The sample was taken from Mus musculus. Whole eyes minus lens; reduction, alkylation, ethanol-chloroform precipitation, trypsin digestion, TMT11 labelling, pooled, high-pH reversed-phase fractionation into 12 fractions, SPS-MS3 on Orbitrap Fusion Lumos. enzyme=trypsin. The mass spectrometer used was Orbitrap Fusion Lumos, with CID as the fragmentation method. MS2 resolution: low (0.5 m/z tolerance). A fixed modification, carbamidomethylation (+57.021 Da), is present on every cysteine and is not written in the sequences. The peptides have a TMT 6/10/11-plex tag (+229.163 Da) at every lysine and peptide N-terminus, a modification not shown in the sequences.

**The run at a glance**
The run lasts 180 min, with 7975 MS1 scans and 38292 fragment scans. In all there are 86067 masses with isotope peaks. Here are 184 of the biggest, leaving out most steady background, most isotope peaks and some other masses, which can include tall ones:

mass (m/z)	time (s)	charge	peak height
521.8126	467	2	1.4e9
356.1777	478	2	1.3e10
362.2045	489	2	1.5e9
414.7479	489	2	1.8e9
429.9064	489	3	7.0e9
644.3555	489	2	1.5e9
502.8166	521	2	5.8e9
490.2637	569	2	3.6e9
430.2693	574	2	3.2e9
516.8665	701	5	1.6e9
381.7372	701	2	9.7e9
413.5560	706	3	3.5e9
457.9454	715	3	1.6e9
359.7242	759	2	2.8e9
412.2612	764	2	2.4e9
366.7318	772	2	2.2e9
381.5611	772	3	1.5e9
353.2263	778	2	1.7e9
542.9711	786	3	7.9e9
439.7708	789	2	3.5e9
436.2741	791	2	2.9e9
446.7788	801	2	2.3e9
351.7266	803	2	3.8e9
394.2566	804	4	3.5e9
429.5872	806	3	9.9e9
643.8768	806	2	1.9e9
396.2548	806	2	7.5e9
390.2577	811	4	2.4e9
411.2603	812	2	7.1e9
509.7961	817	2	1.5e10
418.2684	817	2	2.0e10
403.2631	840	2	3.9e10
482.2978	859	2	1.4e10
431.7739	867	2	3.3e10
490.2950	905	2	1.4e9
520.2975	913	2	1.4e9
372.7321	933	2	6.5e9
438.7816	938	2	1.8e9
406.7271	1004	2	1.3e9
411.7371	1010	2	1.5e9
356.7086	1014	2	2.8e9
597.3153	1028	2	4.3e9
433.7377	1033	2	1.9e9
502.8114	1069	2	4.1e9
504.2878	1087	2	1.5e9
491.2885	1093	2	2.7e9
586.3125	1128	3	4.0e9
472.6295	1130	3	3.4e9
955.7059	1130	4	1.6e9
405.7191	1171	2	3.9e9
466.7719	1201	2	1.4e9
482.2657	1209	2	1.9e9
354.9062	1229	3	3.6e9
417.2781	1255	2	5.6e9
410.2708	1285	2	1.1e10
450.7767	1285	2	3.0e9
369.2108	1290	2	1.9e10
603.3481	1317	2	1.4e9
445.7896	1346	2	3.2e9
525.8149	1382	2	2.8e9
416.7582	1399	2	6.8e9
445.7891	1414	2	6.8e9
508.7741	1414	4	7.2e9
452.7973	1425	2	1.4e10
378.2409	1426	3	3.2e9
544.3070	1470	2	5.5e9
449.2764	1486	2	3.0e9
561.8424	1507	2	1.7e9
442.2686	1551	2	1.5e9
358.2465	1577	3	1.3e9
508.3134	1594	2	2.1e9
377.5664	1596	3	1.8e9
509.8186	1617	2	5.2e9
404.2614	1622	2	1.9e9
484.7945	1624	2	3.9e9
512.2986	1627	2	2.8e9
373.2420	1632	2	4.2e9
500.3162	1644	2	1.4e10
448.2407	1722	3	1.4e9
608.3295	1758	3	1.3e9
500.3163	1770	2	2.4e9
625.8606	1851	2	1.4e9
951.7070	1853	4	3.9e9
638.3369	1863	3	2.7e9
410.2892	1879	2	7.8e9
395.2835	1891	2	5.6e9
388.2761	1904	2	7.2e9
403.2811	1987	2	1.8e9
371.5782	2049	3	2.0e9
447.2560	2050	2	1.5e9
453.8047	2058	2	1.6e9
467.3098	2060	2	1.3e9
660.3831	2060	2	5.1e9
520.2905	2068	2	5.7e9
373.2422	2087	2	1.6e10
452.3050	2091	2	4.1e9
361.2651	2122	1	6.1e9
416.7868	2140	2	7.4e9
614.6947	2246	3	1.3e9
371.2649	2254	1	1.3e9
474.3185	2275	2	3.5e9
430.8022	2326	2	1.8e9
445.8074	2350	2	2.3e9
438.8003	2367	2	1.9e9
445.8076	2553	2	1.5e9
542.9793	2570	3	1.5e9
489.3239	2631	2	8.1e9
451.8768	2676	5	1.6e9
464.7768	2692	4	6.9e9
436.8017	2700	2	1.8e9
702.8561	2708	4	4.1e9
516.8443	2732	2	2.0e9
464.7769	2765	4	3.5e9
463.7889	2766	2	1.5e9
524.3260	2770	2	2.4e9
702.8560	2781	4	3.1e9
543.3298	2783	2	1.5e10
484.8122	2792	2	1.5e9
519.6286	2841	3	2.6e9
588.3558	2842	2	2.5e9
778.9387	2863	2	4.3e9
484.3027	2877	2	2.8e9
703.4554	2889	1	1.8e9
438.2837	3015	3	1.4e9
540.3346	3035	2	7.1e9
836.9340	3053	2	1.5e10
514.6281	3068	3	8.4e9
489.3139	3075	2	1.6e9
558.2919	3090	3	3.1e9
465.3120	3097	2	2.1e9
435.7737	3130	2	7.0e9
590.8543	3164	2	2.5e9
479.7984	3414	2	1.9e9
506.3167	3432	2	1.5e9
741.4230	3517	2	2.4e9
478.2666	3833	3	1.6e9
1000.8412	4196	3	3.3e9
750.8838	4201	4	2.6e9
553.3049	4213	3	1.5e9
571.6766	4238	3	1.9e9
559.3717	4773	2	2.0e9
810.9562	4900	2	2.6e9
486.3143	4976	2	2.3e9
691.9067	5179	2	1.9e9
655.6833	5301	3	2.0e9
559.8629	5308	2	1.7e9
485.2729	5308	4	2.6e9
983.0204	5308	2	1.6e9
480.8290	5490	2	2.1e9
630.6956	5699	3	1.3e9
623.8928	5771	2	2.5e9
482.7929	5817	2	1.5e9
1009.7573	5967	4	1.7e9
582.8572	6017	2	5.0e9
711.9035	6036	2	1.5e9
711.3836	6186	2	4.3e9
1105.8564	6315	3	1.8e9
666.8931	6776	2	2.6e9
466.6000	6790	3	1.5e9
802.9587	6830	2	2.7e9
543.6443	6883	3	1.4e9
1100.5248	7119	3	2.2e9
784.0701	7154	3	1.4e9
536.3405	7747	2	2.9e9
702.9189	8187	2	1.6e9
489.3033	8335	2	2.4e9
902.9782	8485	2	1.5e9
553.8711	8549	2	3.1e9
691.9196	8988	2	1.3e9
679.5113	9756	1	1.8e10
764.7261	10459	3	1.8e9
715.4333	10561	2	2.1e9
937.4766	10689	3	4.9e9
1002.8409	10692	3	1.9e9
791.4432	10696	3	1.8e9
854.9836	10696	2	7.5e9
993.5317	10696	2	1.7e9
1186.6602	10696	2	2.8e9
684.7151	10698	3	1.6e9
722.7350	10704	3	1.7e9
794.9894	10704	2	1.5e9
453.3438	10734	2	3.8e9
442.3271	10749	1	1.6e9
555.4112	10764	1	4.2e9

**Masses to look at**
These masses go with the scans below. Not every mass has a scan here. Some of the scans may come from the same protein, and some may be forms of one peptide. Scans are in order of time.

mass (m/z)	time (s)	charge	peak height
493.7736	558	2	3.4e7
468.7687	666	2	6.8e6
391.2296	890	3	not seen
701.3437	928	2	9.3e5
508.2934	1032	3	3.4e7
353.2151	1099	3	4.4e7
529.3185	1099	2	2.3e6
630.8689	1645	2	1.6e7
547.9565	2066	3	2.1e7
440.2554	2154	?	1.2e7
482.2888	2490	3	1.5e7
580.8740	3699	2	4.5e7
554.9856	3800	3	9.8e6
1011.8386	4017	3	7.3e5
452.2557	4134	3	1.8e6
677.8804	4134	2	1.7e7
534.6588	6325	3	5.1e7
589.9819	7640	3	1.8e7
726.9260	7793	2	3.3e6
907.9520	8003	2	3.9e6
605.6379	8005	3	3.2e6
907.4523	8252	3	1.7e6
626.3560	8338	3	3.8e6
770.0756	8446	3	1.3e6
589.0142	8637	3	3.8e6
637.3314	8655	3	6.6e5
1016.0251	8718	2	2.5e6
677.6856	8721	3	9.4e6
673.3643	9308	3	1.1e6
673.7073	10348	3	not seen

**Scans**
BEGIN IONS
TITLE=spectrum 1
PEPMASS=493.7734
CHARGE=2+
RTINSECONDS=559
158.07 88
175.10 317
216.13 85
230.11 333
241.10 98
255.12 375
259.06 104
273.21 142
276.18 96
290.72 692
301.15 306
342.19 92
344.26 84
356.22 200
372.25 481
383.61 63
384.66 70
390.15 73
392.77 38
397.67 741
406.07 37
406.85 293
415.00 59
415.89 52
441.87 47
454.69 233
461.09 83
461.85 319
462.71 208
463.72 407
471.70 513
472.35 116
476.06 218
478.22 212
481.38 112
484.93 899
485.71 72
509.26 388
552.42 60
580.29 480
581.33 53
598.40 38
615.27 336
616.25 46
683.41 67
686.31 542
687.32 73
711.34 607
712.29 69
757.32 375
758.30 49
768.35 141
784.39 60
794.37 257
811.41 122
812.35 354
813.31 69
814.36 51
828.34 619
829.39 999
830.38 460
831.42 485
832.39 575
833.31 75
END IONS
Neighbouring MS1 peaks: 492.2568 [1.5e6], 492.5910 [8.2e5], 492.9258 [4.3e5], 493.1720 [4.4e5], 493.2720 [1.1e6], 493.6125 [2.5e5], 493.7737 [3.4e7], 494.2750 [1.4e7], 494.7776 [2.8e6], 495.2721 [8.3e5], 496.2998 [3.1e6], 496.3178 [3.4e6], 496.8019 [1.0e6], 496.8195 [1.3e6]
First choice: AAHAMTR
Match probability: 99%
From: Tropomodulin-4 (Tmod4, Q9JLH8)
Interpreted peaks: {"prec-H2O++": 484.93, "b(5)": 711.34, "y(6)": 686.31, "b(2)": 372.25, "b(4)": 580.29, "b(3)": 509.26, "b(6)": 812.35, "y(5)": 615.27, "y(1)": 175.10, "b(1)": 301.15, "b(6)++": 406.85, "b(6)-H2O": 794.37, "y(4)": 478.22, "b(5)++": 356.22, "a(1)": 273.21, "a(3)": 481.38, "y(2)-NH3": 259.06, "y(2)": 276.18, "y(1)-NH3": 158.07, "a(2)": 344.26, "y(4)-NH3": 461.09, "y(3)-NH3": 390.15, "y(6) isotope": 687.32, "b(6) isotope": 813.31, "b(5) isotope": 712.29, "a(5)": 683.41, "a(6)": 784.39, "b(4) isotope": 581.33, "y(5) isotope": 616.25}

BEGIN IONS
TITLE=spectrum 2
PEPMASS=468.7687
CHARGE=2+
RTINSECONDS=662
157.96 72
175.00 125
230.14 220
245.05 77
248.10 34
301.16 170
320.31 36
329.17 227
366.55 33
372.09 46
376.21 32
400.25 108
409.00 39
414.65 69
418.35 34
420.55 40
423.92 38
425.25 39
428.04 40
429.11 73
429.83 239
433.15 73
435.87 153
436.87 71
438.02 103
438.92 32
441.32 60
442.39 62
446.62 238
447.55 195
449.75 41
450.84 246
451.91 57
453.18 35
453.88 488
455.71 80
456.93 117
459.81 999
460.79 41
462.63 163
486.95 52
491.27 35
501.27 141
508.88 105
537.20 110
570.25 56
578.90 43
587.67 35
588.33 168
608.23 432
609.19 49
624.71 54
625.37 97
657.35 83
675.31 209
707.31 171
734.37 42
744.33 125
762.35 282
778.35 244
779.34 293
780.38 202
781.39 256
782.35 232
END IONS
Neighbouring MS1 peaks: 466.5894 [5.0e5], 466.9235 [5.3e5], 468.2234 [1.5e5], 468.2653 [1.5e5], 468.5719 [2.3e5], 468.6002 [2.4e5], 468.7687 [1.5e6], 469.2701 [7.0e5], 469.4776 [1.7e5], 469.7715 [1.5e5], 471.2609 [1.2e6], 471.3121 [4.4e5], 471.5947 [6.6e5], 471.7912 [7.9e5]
First choice: VATSSSR
Match probability: 99%
From: Xin actin-binding repeat-containing protein 2 (Xirp2, Q4U4S6)
Interpreted peaks: {"prec-H2O++": 459.81, "y(6)": 608.23, "b(6)": 762.35, "b(1)": 329.17, "b(5)": 675.31, "a(1)": 301.16, "b(4)": 588.33, "b(3)": 501.27, "b(6)-H2O": 744.33, "y(1)": 175.00, "y(5)": 537.20, "b(2)": 400.25, "b(5)-H2O": 657.35, "y(2)-NH3": 245.05, "y(1)-NH3": 157.96, "b(4)-H2O": 570.25, "y(6) isotope": 609.19, "a(6)": 734.37}

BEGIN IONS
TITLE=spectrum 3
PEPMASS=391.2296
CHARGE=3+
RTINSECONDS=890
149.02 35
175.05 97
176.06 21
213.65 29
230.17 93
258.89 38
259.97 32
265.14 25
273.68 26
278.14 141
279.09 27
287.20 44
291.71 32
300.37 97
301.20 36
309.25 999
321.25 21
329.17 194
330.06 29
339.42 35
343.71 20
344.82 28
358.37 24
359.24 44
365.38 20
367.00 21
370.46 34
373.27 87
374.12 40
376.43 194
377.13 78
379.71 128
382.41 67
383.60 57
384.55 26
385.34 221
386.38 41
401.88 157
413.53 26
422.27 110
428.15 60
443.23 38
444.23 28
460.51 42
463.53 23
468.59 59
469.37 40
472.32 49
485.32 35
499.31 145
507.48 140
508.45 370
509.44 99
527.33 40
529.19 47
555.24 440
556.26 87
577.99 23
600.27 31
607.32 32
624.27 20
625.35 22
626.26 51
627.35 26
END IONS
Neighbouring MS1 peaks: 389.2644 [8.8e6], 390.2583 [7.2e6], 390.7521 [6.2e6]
First choice: VPEATNRR
Match probability: 98%
From: Antithrombin-III (Serpinc1, P32261)
Interpreted peaks: {"y(5)++": 309.25, "b(3)": 555.24, "prec-H2O+++": 385.34, "b(1)": 329.17, "b(7)++": 499.31, "b(3)++": 278.14, "y(7)++": 422.27, "y(1)": 175.05, "b(3) isotope": 556.26, "b(4)": 626.26, "b(4) isotope": 627.35}

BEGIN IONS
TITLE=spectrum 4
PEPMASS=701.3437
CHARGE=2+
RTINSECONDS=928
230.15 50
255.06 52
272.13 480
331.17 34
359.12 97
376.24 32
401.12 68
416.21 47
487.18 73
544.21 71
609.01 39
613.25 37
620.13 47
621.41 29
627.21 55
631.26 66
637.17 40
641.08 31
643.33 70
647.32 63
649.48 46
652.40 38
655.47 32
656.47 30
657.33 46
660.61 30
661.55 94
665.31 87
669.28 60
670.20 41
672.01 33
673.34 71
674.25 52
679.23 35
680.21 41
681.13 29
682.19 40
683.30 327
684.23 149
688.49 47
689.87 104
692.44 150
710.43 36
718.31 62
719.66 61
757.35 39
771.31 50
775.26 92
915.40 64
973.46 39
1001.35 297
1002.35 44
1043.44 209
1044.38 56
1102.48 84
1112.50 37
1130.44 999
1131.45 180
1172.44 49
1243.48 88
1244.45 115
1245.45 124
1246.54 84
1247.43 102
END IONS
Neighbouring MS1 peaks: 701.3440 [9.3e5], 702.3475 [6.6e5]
First choice: EGAGSSGPEEPR
Match probability: 99%
From: Bridging integrator 2 (Bin2, D3Z6Q9)
Interpreted peaks: {"b(10)": 1130.44, "y(2)": 272.13, "b(9)": 1001.35, "y(11)": 1043.44, "b(10) isotope": 1131.45, "prec-H2O++": 692.44, "y(6)": 684.23, "b(1)": 359.12, "b(7)": 775.26, "a(10)": 1102.48, "b(3)": 487.18, "b(4)": 544.21, "y(3)": 401.12, "b(5)": 631.26, "y(9)": 915.40, "b(6)": 718.31, "y(11) isotope": 1044.38, "y(5)": 627.21, "y(2)-NH3": 255.06, "y(7)": 771.31, "b(2)": 416.21, "b(9) isotope": 1002.35, "b(7)-H2O": 757.35, "b(10)-H2O": 1112.50, "b(5)-H2O": 613.25, "a(1)": 331.17}

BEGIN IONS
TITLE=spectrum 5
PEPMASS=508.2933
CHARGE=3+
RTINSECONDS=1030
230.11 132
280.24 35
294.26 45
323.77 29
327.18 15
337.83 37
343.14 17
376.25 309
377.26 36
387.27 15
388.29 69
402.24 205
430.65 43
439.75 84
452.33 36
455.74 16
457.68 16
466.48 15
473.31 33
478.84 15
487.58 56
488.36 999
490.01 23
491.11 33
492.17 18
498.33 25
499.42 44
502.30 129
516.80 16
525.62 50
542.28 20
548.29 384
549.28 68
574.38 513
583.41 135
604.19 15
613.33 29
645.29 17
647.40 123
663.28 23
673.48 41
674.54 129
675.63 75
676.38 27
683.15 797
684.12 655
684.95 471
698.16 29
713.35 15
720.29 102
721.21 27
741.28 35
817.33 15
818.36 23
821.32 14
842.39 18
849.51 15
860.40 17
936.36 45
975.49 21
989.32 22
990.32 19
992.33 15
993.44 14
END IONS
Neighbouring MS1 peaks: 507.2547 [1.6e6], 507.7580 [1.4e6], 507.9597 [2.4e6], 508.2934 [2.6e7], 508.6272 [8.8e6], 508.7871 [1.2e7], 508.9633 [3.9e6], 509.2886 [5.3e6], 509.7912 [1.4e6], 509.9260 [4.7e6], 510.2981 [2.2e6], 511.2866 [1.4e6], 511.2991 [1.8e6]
First choice: KSEGDGDK
Match probability: 99%
From: Serrate RNA effector molecule homolog (Srrt, Q99MR6)
Interpreted peaks: {"b(5)++": 488.36, "b(7)++": 574.38, "y(3)": 548.29, "y(1)": 376.25, "b(3)++": 402.24, "prec-H2O+++": 502.30, "b(2)": 674.54, "y(5)": 720.29, "b(2) isotope": 675.63, "y(3) isotope": 549.28, "b(1)++": 294.26, "y(7)": 936.36, "b(4)++": 430.65, "b(2)++": 337.83, "y(1) isotope": 377.26, "y(2)-H2O": 473.31, "y(5) isotope": 721.21, "y(4)": 663.28, "b(5)": 975.49}

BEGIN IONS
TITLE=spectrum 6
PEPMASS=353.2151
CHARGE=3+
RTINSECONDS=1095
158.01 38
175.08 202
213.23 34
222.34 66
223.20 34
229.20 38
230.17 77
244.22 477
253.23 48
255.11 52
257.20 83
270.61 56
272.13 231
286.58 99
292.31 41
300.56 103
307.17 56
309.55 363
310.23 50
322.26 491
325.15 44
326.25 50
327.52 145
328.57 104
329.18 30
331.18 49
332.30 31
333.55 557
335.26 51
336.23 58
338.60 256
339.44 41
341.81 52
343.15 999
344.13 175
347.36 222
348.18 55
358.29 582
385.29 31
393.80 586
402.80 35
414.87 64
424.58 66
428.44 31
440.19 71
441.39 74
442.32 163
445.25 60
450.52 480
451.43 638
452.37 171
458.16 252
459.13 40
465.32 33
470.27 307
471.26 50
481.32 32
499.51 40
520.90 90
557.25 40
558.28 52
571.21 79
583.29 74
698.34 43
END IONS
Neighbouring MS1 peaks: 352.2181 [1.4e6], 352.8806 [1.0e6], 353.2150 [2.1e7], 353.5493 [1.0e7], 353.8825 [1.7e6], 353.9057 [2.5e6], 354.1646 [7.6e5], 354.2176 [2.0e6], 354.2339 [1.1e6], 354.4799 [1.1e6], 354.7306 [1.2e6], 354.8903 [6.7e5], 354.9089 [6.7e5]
First choice: TRLDAPR
Match probability: 99%
From: RNA demethylase ALKBH5 (Alkbh5, Q3TSG4)
Interpreted peaks: {"y(3)": 343.15, "b(5)++": 393.80, "b(4)++": 358.29, "b(2)++": 244.22, "b(2)-NH3": 470.27, "y(4)": 458.16, "y(2)": 272.13, "prec-H2O+++": 347.36, "y(1)": 175.08, "b(6)++": 442.32, "b(3)++": 300.56, "y(5)++": 286.58, "y(5)": 571.21, "b(3)-NH3": 583.29, "y(2)-NH3": 255.11, "b(2)-NH3 isotope": 471.26, "b(1)": 331.18, "y(3)-H2O": 325.15, "y(4) isotope": 459.13, "y(1)-NH3": 158.01}

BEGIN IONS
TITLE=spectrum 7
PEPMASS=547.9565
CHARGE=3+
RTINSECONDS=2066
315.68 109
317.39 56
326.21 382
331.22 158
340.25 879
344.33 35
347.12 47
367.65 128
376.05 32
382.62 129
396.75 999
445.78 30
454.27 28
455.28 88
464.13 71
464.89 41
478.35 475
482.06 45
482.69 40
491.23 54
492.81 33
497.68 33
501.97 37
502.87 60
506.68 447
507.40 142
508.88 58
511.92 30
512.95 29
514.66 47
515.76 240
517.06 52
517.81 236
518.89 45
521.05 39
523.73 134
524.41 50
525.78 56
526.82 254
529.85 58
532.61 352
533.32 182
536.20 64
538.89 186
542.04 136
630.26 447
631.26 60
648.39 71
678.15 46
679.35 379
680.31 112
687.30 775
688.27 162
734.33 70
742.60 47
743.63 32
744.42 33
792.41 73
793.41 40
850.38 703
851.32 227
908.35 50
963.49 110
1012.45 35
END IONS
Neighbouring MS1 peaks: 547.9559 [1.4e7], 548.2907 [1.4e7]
First choice: PQSHLYGPGETAR
Match probability: 99%
From: Neural cell adhesion molecule L1 (L1cam, Q6PGJ3)
Interpreted peaks: {"b(5)++ or y(11)+++": 396.75, "b(4)++": 340.25, "y(7)": 687.30, "y(8)": 850.38, "b(6)++": 478.35, "b(7)++": 506.68, "y(6)": 630.26, "b(4)": 679.35, "y(8) isotope": 851.32, "y(5)": 533.32, "y(7) isotope": 688.27, "y(10)+++": 367.65, "b(4) isotope": 680.31, "y(9)": 963.49, "y(6)++": 315.68, "b(2)": 455.28, "b(5)": 792.41, "b(10)++": 648.39, "b(12)++": 734.33, "y(6) isotope": 631.26, "y(3)": 347.12, "b(5) isotope": 793.41, "b(7)": 1012.45, "y(7)++": 344.33}

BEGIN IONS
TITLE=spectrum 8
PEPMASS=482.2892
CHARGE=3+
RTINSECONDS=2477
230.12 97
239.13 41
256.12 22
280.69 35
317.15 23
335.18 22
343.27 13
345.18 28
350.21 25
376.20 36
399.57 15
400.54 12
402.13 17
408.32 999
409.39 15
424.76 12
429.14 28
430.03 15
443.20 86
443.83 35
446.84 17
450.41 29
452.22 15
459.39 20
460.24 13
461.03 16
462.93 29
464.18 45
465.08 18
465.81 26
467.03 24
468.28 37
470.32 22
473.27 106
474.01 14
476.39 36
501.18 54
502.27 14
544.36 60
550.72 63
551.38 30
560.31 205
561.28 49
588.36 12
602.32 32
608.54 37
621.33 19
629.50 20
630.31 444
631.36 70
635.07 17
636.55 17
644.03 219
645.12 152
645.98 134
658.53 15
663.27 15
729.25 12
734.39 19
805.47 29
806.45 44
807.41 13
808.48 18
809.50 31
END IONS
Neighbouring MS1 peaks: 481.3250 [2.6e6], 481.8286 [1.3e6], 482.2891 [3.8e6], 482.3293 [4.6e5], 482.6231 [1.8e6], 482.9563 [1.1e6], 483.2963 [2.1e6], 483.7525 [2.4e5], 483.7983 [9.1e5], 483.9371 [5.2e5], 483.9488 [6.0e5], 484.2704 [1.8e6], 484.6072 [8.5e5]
First choice: N(deam)GVEVRPSK
Match probability: 99%
From: Myosin-binding protein C, fast-type (Mybpc2, Q5XKE0)
Interpreted peaks: {"y(5)++": 408.32, "b(4)": 630.31, "y(3)": 560.31, "a(3) or y(6)++": 473.27, "b(6)++": 443.20, "b(4) isotope": 631.36, "b(3)": 501.18, "y(3) isotope": 561.28, "y(1)": 376.20, "b(1)": 345.18, "a(1)": 317.15, "b(3) isotope": 502.27}

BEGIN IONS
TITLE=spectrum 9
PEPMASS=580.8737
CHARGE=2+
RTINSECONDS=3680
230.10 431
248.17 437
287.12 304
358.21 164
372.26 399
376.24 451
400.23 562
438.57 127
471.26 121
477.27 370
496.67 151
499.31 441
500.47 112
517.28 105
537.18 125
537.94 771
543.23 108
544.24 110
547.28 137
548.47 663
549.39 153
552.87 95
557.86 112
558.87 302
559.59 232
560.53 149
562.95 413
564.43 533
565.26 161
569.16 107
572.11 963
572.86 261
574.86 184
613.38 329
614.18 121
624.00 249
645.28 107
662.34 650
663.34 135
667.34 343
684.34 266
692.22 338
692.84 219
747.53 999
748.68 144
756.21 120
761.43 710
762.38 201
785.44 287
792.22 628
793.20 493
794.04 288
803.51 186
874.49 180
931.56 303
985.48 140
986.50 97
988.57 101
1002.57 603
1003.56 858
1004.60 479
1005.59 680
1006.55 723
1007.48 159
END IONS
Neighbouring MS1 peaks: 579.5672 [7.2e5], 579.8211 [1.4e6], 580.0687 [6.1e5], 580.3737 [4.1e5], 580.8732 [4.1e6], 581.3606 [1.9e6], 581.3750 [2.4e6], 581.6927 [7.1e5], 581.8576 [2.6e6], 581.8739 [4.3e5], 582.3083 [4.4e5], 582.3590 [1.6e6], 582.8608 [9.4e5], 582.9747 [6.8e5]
First choice: GIVNATK
Match probability: 99%
From: NADH dehydrogenase [ubiquinone] 1 alpha subcomplex subunit 9, mitochondrial (Ndufa9, Q9DC69)
Interpreted peaks: {"prec-H2O++": 572.11, "y(5)": 761.43, "y(3)": 548.47, "y(4)": 662.34, "b(2)": 400.23, "y(1)": 376.24, "b(3)": 499.31, "a(2)": 372.26, "y(2)": 477.27, "b(4)": 613.38, "b(1)": 287.12, "b(6)": 785.44, "b(5)": 684.34, "y(5) isotope": 762.38, "y(6)": 874.49, "y(1)-H2O": 358.21, "y(3) isotope": 549.39, "y(4) isotope": 663.34, "a(3)": 471.26, "b(3) isotope": 500.47}

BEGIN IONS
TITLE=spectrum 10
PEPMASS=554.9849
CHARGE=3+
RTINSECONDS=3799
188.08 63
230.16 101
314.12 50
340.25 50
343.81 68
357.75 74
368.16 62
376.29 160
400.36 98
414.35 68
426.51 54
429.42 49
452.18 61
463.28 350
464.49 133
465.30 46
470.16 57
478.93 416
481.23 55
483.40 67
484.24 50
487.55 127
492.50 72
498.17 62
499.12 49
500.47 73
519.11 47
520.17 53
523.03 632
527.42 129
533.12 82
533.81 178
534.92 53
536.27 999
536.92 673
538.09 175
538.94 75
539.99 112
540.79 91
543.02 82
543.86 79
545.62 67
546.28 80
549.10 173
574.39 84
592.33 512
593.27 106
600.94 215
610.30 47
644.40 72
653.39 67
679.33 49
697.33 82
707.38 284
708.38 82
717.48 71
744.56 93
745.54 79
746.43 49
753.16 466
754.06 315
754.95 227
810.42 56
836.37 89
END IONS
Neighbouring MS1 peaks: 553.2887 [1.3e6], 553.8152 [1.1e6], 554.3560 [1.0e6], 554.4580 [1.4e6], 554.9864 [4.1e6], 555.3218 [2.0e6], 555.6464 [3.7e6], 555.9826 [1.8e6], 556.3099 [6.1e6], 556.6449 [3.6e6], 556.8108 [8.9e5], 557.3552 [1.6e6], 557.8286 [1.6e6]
First choice: RIQSLEDESK
Match probability: 99%
From: Melanoma inhibitory activity protein 2 (Mia2, Q91ZV0)
Interpreted peaks: {"b(7)++": 536.27, "y(3)": 592.33, "b(6)++": 478.93, "y(2)": 463.28, "y(4)": 707.38, "b(8)++": 600.94, "prec-H2O+++": 549.10, "y(1)": 376.29, "b(7)-H2O++": 527.42, "y(3) isotope": 593.27, "y(5)": 836.37, "b(4)-NH3": 697.33, "y(4) isotope": 708.38, "b(4)++": 357.75, "b(9)++": 644.40, "b(5)++": 414.35}

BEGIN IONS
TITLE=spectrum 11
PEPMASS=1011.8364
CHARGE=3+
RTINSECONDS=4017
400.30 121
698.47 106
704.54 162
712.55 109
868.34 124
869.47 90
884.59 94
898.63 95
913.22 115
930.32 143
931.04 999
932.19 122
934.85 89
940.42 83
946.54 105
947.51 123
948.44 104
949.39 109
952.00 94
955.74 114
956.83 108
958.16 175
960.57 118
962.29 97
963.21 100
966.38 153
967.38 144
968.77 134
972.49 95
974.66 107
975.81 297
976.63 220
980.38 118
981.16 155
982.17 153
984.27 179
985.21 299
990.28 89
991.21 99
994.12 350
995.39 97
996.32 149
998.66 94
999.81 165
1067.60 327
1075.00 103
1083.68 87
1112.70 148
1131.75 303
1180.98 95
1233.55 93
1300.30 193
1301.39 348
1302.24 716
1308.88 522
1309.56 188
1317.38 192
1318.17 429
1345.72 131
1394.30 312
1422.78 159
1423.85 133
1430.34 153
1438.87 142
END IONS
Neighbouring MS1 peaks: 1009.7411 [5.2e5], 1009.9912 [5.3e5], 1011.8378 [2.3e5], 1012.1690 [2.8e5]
First choice: no reliable match

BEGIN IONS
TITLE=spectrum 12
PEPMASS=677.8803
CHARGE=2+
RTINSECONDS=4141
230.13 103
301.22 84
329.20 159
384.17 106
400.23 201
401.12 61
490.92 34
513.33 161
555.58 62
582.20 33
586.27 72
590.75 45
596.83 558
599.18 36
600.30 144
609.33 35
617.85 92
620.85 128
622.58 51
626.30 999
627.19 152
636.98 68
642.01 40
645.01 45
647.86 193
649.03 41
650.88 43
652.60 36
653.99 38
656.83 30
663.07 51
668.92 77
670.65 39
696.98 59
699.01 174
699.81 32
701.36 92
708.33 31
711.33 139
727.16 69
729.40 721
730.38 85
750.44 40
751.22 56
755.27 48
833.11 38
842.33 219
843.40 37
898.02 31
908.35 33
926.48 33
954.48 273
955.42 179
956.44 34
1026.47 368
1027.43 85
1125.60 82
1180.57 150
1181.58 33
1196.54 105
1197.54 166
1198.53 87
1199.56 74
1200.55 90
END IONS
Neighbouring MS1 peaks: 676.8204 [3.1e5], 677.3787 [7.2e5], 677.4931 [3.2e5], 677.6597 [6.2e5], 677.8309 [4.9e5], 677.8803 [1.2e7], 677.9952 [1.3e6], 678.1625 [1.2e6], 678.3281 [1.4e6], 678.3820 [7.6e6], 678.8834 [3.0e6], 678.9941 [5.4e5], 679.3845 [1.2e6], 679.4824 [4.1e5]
First choice: VALSEPQPER
Match probability: 99%
From: Serrate RNA effector molecule homolog (Srrt, Q99MR6)
Interpreted peaks: {"y(5)": 626.30, "b(5)": 729.40, "y(9)": 1026.47, "b(7)": 954.48, "y(7)": 842.33, "b(2)": 400.23, "y(8)": 955.42, "b(3)": 513.33, "b(1)": 329.20, "y(5) isotope": 627.19, "b(9)": 1180.57, "b(4)": 600.30, "b(5)-H2O": 711.33, "y(3)-NH3": 384.17, "a(5)": 701.36, "b(5) isotope": 730.38, "y(9) isotope": 1027.43, "a(1)": 301.22, "prec-H2O++": 668.92, "y(3)": 401.12, "y(6)": 755.27, "y(7) isotope": 843.40, "y(5)-NH3": 609.33, "y(8) isotope": 956.44, "b(9) isotope": 1181.58, "a(7)": 926.48}

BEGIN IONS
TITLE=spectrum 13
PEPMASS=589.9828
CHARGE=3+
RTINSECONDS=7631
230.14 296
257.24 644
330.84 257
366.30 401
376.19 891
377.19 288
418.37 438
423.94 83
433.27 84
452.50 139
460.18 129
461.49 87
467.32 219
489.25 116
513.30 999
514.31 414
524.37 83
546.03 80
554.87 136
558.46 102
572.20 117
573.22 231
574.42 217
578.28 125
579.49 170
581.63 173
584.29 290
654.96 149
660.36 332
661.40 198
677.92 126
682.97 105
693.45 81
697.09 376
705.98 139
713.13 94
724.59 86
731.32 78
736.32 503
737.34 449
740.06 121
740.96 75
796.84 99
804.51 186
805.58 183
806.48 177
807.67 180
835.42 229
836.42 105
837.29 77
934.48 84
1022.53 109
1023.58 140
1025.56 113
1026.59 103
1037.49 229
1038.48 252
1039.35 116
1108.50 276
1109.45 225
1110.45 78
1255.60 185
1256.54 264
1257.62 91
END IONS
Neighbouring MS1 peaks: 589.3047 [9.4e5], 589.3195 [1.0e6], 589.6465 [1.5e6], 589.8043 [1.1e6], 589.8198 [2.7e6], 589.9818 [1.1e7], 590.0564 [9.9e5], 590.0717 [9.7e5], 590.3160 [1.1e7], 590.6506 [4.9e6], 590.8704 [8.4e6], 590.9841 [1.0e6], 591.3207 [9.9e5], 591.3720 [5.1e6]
First choice: DDLYVSDAFHK
Match probability: 99%
From: Antithrombin-III (Serpinc1, P32261)
Interpreted peaks: {"y(2)": 513.30, "y(1)": 376.19, "y(2)++": 257.24, "b(4)": 736.32, "b(5)++": 418.37, "y(2) isotope": 514.31, "y(4)++": 366.30, "b(10)++": 697.09, "y(3)": 660.36, "prec-H2O+++": 584.29, "y(1) isotope": 377.19, "b(8)": 1108.50, "y(3)++": 330.84, "b(3)": 573.22, "b(5)": 835.42, "b(7)": 1037.49, "b(8) isotope": 1109.45, "y(6)++": 467.32, "b(9)": 1255.60, "y(9)++": 654.96, "b(8)++": 554.87, "b(2)": 460.18, "b(5) isotope": 836.42, "y(5)++": 423.94, "y(4)": 731.32}

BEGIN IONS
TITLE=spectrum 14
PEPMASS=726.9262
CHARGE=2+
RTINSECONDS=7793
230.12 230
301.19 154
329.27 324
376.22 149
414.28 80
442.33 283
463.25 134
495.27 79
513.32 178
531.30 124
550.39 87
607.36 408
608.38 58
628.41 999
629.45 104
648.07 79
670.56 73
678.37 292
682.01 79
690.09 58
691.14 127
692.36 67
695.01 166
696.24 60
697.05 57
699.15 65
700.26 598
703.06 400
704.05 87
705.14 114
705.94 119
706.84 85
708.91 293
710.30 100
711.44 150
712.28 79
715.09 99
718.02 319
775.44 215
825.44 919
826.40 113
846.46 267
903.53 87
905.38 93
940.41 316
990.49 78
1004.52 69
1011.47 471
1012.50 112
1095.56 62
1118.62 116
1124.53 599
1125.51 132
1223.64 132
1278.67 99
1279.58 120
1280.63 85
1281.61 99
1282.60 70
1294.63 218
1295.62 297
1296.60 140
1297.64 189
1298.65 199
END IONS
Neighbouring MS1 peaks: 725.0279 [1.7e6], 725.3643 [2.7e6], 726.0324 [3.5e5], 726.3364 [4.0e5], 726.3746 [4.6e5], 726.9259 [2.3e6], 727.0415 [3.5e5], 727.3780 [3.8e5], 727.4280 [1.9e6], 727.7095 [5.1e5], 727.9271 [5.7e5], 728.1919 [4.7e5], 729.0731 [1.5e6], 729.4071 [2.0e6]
First choice: VIADFAGSSK
Match probability: 99%
From: Aprataxin (Aptx, Q7TQC5)
Interpreted peaks: {"b(4)": 628.41, "y(6)": 825.44, "y(9)": 1124.53, "y(8)": 1011.47, "y(4)": 607.36, "b(1)": 329.27, "prec-H2O++": 718.02, "y(7)": 940.41, "y(5)": 678.37, "b(2)": 442.33, "b(6)": 846.46, "b(5)": 775.44, "b(3)": 513.32, "a(1)": 301.19, "y(1)": 376.22, "y(2)": 463.25, "y(9) isotope": 1125.51, "y(6) isotope": 826.40, "y(8) isotope": 1012.50, "b(4) isotope": 629.45, "y(3)": 550.39, "b(7)": 903.53, "a(2)": 414.28, "b(3)-H2O": 495.27, "b(8)": 990.49, "y(4) isotope": 608.38}

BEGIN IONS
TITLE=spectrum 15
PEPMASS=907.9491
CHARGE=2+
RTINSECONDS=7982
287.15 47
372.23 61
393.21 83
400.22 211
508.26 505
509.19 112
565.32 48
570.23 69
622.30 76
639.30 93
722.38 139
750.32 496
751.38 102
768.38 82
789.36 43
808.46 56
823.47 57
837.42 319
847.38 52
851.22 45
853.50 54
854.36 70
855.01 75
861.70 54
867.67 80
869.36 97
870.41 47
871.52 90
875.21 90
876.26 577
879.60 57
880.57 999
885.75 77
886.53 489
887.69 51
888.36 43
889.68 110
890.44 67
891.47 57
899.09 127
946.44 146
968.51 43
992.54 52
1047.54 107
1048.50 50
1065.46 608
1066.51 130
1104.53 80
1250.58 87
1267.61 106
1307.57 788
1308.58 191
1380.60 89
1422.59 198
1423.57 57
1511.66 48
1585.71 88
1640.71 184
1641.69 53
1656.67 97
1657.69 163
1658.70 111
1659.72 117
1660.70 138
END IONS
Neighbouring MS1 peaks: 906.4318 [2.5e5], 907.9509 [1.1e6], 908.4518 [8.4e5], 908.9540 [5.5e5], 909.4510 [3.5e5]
First choice: YDGGQPVTGYLMER
Match probability: 99%
From: Myosin-binding protein C, fast-type (Mybpc2, Q5XKE0)
Interpreted peaks: {"y(12)": 1307.57, "y(9)": 1065.46, "b(2)": 508.26, "b(5)": 750.32, "y(13)": 1422.59, "y(12) isotope": 1308.58, "b(13)": 1640.71, "b(7)": 946.44, "a(5)": 722.38, "y(9) isotope": 1066.51, "prec-H2O++": 899.09, "b(2) isotope": 509.19, "b(8)": 1047.54, "b(10)": 1267.61, "b(5) isotope": 751.38, "y(7)": 869.36, "b(11)": 1380.60, "y(11)": 1250.58, "b(1)": 393.21, "y(6)": 768.38, "b(9)": 1104.53, "b(4)": 622.30, "y(13) isotope": 1423.57, "b(13) isotope": 1641.69, "b(6)": 847.38, "b(3)": 565.32, "b(12)": 1511.66, "y(7) isotope": 870.41, "y(2)-NH3": 287.15, "y(7)-H2O": 851.22, "y(8)": 968.51}

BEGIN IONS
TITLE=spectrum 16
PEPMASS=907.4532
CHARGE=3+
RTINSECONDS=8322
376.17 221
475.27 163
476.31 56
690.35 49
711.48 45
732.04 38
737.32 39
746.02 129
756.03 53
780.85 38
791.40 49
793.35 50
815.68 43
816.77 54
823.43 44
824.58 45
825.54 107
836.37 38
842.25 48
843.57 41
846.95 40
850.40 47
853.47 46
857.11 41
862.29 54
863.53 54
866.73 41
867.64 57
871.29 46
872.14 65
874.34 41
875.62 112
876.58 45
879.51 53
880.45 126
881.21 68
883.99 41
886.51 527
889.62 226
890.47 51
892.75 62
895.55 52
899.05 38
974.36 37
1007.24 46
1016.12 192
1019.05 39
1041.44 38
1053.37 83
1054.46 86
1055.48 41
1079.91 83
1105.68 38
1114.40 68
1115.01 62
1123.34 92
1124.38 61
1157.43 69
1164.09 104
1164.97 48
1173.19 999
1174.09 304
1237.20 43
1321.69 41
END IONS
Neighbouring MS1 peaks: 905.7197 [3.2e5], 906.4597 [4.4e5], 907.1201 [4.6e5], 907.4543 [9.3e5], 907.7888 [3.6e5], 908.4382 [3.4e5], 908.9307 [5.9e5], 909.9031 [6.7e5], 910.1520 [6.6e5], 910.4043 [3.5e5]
First choice: DLN(deam)SQADSLM(ox)TSSAFDTSQVK
Match probability: 55%
Could also be: DLNSQ(deam)ADSLM(ox)TSSAFDTSQVK (confidence 15%); anything else (confidence 30%)
From: Spectrin alpha chain, non-erythrocytic 1 (Sptan1, P16546), if the peptide is right
Interpreted peaks under the best match: {"b(20)++": 1173.19, "y(1)": 376.17, "b(17)++": 1016.12, "y(2)": 475.27, "b(14)-H2O++": 825.54, "b(20)-H2O++": 1164.09, "y(7)": 1053.37, "b(9)-NH3": 1157.43, "y(2) isotope": 476.31, "y(4)": 690.35, "y(5)": 791.40, "b(6)-NH3": 842.25, "b(7)": 974.36}

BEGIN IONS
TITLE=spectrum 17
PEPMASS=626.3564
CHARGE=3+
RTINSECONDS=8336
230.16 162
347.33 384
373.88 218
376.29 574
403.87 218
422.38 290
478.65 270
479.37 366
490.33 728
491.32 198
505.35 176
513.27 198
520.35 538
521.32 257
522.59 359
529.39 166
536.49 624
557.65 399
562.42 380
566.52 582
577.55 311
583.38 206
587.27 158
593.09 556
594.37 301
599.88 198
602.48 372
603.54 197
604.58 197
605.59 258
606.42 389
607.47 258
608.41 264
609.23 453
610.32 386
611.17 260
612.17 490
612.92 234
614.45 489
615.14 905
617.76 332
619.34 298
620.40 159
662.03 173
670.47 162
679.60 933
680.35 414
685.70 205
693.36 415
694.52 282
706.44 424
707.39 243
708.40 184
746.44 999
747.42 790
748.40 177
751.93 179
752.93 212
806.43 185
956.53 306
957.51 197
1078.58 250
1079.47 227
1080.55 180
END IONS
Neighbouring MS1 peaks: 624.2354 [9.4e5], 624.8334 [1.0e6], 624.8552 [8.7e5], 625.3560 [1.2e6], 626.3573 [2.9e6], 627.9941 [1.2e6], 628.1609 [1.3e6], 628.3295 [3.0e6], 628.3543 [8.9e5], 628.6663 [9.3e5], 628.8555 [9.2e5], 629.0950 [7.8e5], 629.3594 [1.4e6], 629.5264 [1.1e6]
First choice: FQIQPLSQSENK
Match probability: 99%
From: PHD finger protein 21A (Phf21a, Q6ZPK0)
Interpreted peaks: {"b(4)": 746.44, "y(2)": 490.33, "y(8)++": 566.52, "y(1)": 376.29, "y(4)": 706.44, "b(7)++": 522.59, "b(8)-H2O++": 577.55, "b(6)": 956.53, "y(3)": 619.34, "y(4) isotope": 707.39, "b(7)-H2O++": 513.27, "y(2) isotope": 491.32, "b(6) isotope": 957.51, "b(2)": 505.35, "y(3) isotope": 620.40}

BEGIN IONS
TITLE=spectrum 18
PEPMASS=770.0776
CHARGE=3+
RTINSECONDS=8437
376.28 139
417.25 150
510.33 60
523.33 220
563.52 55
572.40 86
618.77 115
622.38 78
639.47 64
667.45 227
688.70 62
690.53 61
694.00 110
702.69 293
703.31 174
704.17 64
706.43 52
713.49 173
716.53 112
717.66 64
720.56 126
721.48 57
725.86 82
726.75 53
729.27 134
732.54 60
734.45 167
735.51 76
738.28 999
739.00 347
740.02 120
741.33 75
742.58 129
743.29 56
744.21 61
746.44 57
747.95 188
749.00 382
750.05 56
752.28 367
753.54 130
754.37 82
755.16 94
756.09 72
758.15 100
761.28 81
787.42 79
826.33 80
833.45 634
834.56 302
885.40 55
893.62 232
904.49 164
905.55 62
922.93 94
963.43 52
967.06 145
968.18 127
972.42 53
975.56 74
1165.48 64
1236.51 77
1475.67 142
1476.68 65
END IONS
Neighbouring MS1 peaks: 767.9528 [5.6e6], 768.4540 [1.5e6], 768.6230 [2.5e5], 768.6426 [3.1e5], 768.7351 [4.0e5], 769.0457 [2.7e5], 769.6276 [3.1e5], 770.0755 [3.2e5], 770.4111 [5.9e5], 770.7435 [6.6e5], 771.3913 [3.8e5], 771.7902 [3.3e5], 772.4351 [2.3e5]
First choice: HNVM(ox)VSTEW(kyn)AAPNVFK
Match probability: 80%
Could also be: H(ox)NVMVSTEW(kyn)AAPNVFK (confidence 10%)
From: Selenium-binding protein 2 (Selenbp2, Q63836) (or a close relative)
Interpreted peaks under the best match: {"b(11)++": 738.28, "y(5)": 833.45, "y(5) isotope": 834.56, "b(10)++": 702.69, "b(14)++": 893.62, "b(9)++": 667.45, "y(2)": 523.33, "y(6)": 904.49, "y(5)++": 417.25, "b(15)++": 967.06, "b(11)": 1475.67, "y(1)": 376.28, "b(11)-H2O++": 729.27, "b(10)-H2O++": 694.00, "b(8)++": 572.40, "b(5)": 826.33, "y(3)": 622.38, "y(7)": 975.56, "b(11) isotope": 1476.68, "y(8)": 1165.48}

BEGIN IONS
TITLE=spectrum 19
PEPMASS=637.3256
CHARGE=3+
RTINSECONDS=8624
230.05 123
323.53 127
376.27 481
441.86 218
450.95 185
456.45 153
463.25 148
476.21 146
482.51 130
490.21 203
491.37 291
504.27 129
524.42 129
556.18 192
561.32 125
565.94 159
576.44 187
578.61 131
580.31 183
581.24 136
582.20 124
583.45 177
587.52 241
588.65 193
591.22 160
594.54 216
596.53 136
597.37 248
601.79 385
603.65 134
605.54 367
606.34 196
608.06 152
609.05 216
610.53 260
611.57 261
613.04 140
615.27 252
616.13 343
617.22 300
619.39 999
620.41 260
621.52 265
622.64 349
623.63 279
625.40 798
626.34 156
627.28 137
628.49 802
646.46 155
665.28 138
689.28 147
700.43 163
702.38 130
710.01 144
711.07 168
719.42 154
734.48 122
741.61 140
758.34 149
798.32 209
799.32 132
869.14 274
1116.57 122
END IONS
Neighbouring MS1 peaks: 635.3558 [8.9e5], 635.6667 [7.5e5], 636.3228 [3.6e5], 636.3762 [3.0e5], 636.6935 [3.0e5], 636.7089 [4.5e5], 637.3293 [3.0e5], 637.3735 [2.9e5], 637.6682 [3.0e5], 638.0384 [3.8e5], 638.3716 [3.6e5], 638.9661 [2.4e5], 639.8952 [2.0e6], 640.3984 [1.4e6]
First choice: M(ox)LDQDDIVENDK picked at isotope +1
Match probability: 25%
Could also be: anything else (confidence 75%)
From: Melanoma inhibitory activity protein 2 (Mia2, Q91ZV0), if the peptide is right
Interpreted peaks: {"y(1)": 376.27, "y(3)": 605.54, "y(2)": 491.37, "b(2)": 490.21, "b(10)++": 710.01, "b(6)++": 482.51, "y(4)": 734.48}

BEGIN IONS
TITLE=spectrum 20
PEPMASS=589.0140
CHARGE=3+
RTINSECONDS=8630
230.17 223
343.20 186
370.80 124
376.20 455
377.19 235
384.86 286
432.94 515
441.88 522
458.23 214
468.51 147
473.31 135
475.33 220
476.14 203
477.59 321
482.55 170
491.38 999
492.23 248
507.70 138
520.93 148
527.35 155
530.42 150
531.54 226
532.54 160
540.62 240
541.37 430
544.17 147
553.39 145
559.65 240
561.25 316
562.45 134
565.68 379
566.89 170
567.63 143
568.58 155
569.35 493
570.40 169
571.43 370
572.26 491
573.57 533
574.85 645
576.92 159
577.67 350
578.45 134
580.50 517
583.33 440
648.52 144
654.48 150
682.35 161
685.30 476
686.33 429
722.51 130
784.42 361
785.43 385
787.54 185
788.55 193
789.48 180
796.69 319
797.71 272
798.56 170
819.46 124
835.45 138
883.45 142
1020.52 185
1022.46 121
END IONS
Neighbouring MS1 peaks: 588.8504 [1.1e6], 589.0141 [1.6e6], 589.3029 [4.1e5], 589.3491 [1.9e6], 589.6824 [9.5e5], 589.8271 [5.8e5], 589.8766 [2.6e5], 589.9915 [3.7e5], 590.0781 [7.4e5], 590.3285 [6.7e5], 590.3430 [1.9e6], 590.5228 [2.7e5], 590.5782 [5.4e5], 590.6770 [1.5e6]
First choice: AVQH(ox)SNVVINLIGR
Match probability: 25%
Could also be: anything else (confidence 75%)
From: NADH dehydrogenase [ubiquinone] 1 alpha subcomplex subunit 9, mitochondrial (Ndufa9, Q9DC69), if the peptide is right
Interpreted peaks: {"b(7)++": 491.38, "y(5)": 572.26, "y(6)": 685.30, "prec-H2O+++": 583.33, "y(7)": 784.42, "b(5)++": 384.86, "b(8)++": 540.62, "y(4)": 458.23, "y(6)++": 343.20, "b(10)++": 654.48, "y(8)": 883.45}

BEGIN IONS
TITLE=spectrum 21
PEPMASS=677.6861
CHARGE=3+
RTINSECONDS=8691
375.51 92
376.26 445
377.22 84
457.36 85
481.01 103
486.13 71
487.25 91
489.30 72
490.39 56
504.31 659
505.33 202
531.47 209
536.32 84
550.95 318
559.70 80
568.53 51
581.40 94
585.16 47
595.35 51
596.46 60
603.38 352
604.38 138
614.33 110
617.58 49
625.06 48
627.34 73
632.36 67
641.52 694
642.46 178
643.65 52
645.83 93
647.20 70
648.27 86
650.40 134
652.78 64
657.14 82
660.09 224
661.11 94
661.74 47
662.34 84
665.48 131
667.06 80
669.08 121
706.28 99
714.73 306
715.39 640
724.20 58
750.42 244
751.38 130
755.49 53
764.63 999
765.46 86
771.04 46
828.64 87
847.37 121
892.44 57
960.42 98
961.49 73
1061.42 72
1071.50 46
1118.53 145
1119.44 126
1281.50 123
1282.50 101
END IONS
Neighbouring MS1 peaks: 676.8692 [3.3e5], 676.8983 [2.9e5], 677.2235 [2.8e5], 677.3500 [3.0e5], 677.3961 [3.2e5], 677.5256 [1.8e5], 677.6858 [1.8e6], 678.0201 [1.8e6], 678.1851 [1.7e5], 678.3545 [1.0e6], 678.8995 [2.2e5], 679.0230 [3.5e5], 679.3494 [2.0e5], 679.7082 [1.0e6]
First choice: DDGNSEITGYFVQK
Match probability: 99%
From: Myosin-binding protein C, fast-type (Mybpc2, Q5XKE0)
Interpreted peaks: {"b(12)++": 764.63, "b(10)++": 641.52, "y(2)": 504.31, "y(1)": 376.26, "y(3)": 603.38, "b(9)-H2O++": 550.95, "b(11)++": 714.73, "y(4)": 750.42, "b(8)++": 531.47, "y(2) isotope": 505.33, "b(9)": 1118.53, "y(3) isotope": 604.38, "y(4) isotope": 751.38, "b(9) isotope": 1119.44, "b(10)": 1281.50, "b(6)": 847.37, "b(4)-NH3": 614.33, "b(7)++": 481.01, "b(10) isotope": 1282.50, "b(7)": 960.42, "y(2)-NH3": 487.25, "b(13)++": 828.64, "y(5)++": 457.36, "y(7)++": 536.32, "y(1) isotope": 377.22, "b(9)++": 559.70, "b(7) isotope": 961.49, "a(3)": 489.30, "b(8)": 1061.42, "b(10)-H2O++": 632.36, "b(12)-H2O++": 755.49, "y(7)": 1071.50}

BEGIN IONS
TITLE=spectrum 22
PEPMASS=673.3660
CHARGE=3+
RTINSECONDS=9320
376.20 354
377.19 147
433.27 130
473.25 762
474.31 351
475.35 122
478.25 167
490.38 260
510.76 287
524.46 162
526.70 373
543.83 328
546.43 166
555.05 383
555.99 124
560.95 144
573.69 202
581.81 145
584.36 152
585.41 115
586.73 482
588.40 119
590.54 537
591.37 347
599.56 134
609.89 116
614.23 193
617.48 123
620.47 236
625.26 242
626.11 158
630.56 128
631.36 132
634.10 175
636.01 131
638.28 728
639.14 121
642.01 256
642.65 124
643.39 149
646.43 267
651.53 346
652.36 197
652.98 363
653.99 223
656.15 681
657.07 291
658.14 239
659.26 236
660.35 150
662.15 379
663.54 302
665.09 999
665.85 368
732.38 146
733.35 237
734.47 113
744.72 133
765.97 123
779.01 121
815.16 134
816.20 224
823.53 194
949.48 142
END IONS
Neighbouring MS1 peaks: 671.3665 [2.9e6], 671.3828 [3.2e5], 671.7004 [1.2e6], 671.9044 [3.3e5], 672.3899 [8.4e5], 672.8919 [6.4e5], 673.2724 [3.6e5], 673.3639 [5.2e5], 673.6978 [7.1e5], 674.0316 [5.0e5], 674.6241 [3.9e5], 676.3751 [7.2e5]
First choice: no peptide assigned

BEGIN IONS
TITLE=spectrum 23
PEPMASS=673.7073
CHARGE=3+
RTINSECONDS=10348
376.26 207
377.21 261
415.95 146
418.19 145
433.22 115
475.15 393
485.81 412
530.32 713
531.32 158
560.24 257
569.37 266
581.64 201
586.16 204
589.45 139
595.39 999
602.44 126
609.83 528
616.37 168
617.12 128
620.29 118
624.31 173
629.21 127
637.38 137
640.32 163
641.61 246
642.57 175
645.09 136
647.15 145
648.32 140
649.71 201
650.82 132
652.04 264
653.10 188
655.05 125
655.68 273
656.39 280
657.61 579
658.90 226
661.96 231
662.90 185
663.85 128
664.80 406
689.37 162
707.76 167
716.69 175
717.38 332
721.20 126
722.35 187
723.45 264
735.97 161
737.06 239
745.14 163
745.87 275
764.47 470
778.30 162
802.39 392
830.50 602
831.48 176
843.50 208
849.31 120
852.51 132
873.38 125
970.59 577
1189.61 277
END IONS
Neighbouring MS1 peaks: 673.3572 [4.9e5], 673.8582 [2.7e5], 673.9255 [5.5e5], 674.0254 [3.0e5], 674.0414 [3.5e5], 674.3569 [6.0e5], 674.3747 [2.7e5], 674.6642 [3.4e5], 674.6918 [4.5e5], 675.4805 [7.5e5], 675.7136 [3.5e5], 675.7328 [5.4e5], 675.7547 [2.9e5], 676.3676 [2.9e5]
First choice: STLSVIPSGVQW(kyn)IQDR
Match probability: 40%
Could also be: anything else (confidence 60%)
From: Sulfide:quinone oxidoreductase, mitochondrial (Sqor, Q9R112), if the peptide is right
Interpreted peaks: {"y(10)++": 595.39, "b(6)": 830.50, "b(5)": 717.38, "y(10)": 1189.61, "y(11)++": 652.04, "b(6) isotope": 831.48, "b(12)++ or y(13)++": 745.14, "b(12)-H2O++ or y(13)-H2O++": 735.97, "y(3) or b(2)": 418.19, "y(5)": 721.20, "y(6)": 849.31}

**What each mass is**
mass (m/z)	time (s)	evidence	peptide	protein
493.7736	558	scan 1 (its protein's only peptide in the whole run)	AAHAMTR	Tmod4 (rests on one peptide)
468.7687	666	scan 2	VATSSSR	Xirp2
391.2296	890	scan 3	VPEATNRR	Serpinc1
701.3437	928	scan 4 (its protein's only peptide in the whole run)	EGAGSSGPEEPR	Bin2 (rests on one peptide)
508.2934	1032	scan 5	KSEGDGDK	Srrt
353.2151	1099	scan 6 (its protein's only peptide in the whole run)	TRLDAPR	Alkbh5 (rests on one peptide)
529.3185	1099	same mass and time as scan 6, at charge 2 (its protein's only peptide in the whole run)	TRLDAPR	Alkbh5 (rests on one peptide)
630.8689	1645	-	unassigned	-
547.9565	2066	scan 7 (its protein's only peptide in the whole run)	PQSHLYGPGETAR	L1cam (rests on one peptide)
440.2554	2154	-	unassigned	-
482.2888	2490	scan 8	N(deam)GVEVRPSK	Mybpc2
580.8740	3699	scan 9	GIVNATK	Ndufa9
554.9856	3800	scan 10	RIQSLEDESK	Mia2
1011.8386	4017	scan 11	unassigned	-
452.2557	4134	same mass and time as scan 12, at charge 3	VALSEPQPER	Srrt
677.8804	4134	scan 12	VALSEPQPER	Srrt
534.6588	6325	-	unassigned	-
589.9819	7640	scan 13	DDLYVSDAFHK	Serpinc1
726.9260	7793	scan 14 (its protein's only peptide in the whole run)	VIADFAGSSK	Aptx (rests on one peptide)
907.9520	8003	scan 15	YDGGQPVTGYLMER	Mybpc2
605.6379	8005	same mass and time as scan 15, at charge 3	YDGGQPVTGYLMER	Mybpc2
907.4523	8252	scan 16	DLN(deam)SQADSLM(ox)TSSAFDTSQVK (uncertain)	Sptan1, if the peptide is right
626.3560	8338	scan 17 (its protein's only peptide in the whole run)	FQIQPLSQSENK	Phf21a (rests on one peptide)
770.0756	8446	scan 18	HNVM(ox)VSTEW(kyn)AAPNVFK (site uncertain)	Selenbp2 (or a close relative)
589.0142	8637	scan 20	AVQH(ox)SNVVINLIGR (only a guess)	Ndufa9, if the peptide is right
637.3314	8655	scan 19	M(ox)LDQDDIVENDK picked at isotope +1 (only a guess)	Mia2, if the peptide is right
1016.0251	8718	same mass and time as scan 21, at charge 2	DDGNSEITGYFVQK	Mybpc2
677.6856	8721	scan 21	DDGNSEITGYFVQK	Mybpc2
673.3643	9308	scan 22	unassigned	-
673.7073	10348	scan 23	STLSVIPSGVQW(kyn)IQDR (only a guess)	Sqor, if the peptide is right

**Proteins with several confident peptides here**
- Scans 3 and 13: 2 peptides of Antithrombin-III (Serpinc1, P32261). These scans cover residues 73-80 and 393-403 of its 465 residues.
- Scans 5 and 12: 2 peptides of Serrate RNA effector molecule homolog (Srrt, Q99MR6). These scans cover residues 327-334 and 449-458 of its 875 residues.
- Scans 8, 15 and 21: 3 peptides of Myosin-binding protein C, fast-type (Mybpc2, Q5XKE0). These scans cover residues 469-477, 659-672 and 953-966 of its 1136 residues.